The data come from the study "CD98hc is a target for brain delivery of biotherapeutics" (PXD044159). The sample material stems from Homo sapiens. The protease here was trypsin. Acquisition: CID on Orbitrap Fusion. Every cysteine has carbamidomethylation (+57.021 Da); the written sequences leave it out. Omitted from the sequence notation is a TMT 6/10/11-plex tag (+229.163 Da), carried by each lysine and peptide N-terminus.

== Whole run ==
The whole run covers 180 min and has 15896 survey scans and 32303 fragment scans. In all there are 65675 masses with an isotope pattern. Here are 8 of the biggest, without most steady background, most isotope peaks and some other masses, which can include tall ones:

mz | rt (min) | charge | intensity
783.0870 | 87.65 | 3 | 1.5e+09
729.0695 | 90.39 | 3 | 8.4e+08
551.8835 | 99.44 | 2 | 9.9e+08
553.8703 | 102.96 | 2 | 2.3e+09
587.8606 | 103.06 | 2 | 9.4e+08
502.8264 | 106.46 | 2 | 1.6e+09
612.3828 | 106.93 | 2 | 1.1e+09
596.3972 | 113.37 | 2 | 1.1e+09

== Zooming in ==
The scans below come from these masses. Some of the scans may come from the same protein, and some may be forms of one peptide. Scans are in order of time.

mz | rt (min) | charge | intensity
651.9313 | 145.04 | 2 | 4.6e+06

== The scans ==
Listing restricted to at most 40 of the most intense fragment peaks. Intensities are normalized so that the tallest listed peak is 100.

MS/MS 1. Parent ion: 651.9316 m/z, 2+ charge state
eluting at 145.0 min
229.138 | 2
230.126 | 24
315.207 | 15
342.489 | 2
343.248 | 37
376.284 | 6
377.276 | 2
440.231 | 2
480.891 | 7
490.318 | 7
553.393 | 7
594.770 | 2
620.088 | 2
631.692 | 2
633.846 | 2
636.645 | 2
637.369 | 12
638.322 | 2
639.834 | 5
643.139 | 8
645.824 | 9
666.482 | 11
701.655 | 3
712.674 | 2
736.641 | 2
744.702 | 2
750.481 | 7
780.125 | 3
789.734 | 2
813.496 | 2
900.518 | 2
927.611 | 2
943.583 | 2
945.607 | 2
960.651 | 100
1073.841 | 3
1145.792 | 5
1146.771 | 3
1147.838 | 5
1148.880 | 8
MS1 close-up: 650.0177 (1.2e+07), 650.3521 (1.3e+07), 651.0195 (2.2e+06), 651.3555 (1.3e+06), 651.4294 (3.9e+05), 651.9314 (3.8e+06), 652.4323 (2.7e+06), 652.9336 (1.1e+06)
Fragment annotation:
- b(1)+, 343.25
- y(1)+, 376.28
- y(2)+, 490.32
- b(3)+, 553.39
- y(3)+, 637.37
- b(4)+, 666.48
- y(4)+, 750.48
- b(6)+, 927.61
- y(6)-NH3+, 943.58
- y(6)+, 960.65
Top candidate: LPIIFNK (very high)
Protein: Complement C1q tumor necrosis factor-related protein 7 (C1QTNF7, Q9BXJ2)

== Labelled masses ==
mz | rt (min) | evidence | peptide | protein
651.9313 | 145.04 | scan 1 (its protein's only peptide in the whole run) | LPIIFNK | C1QTNF7 (rests on one peptide)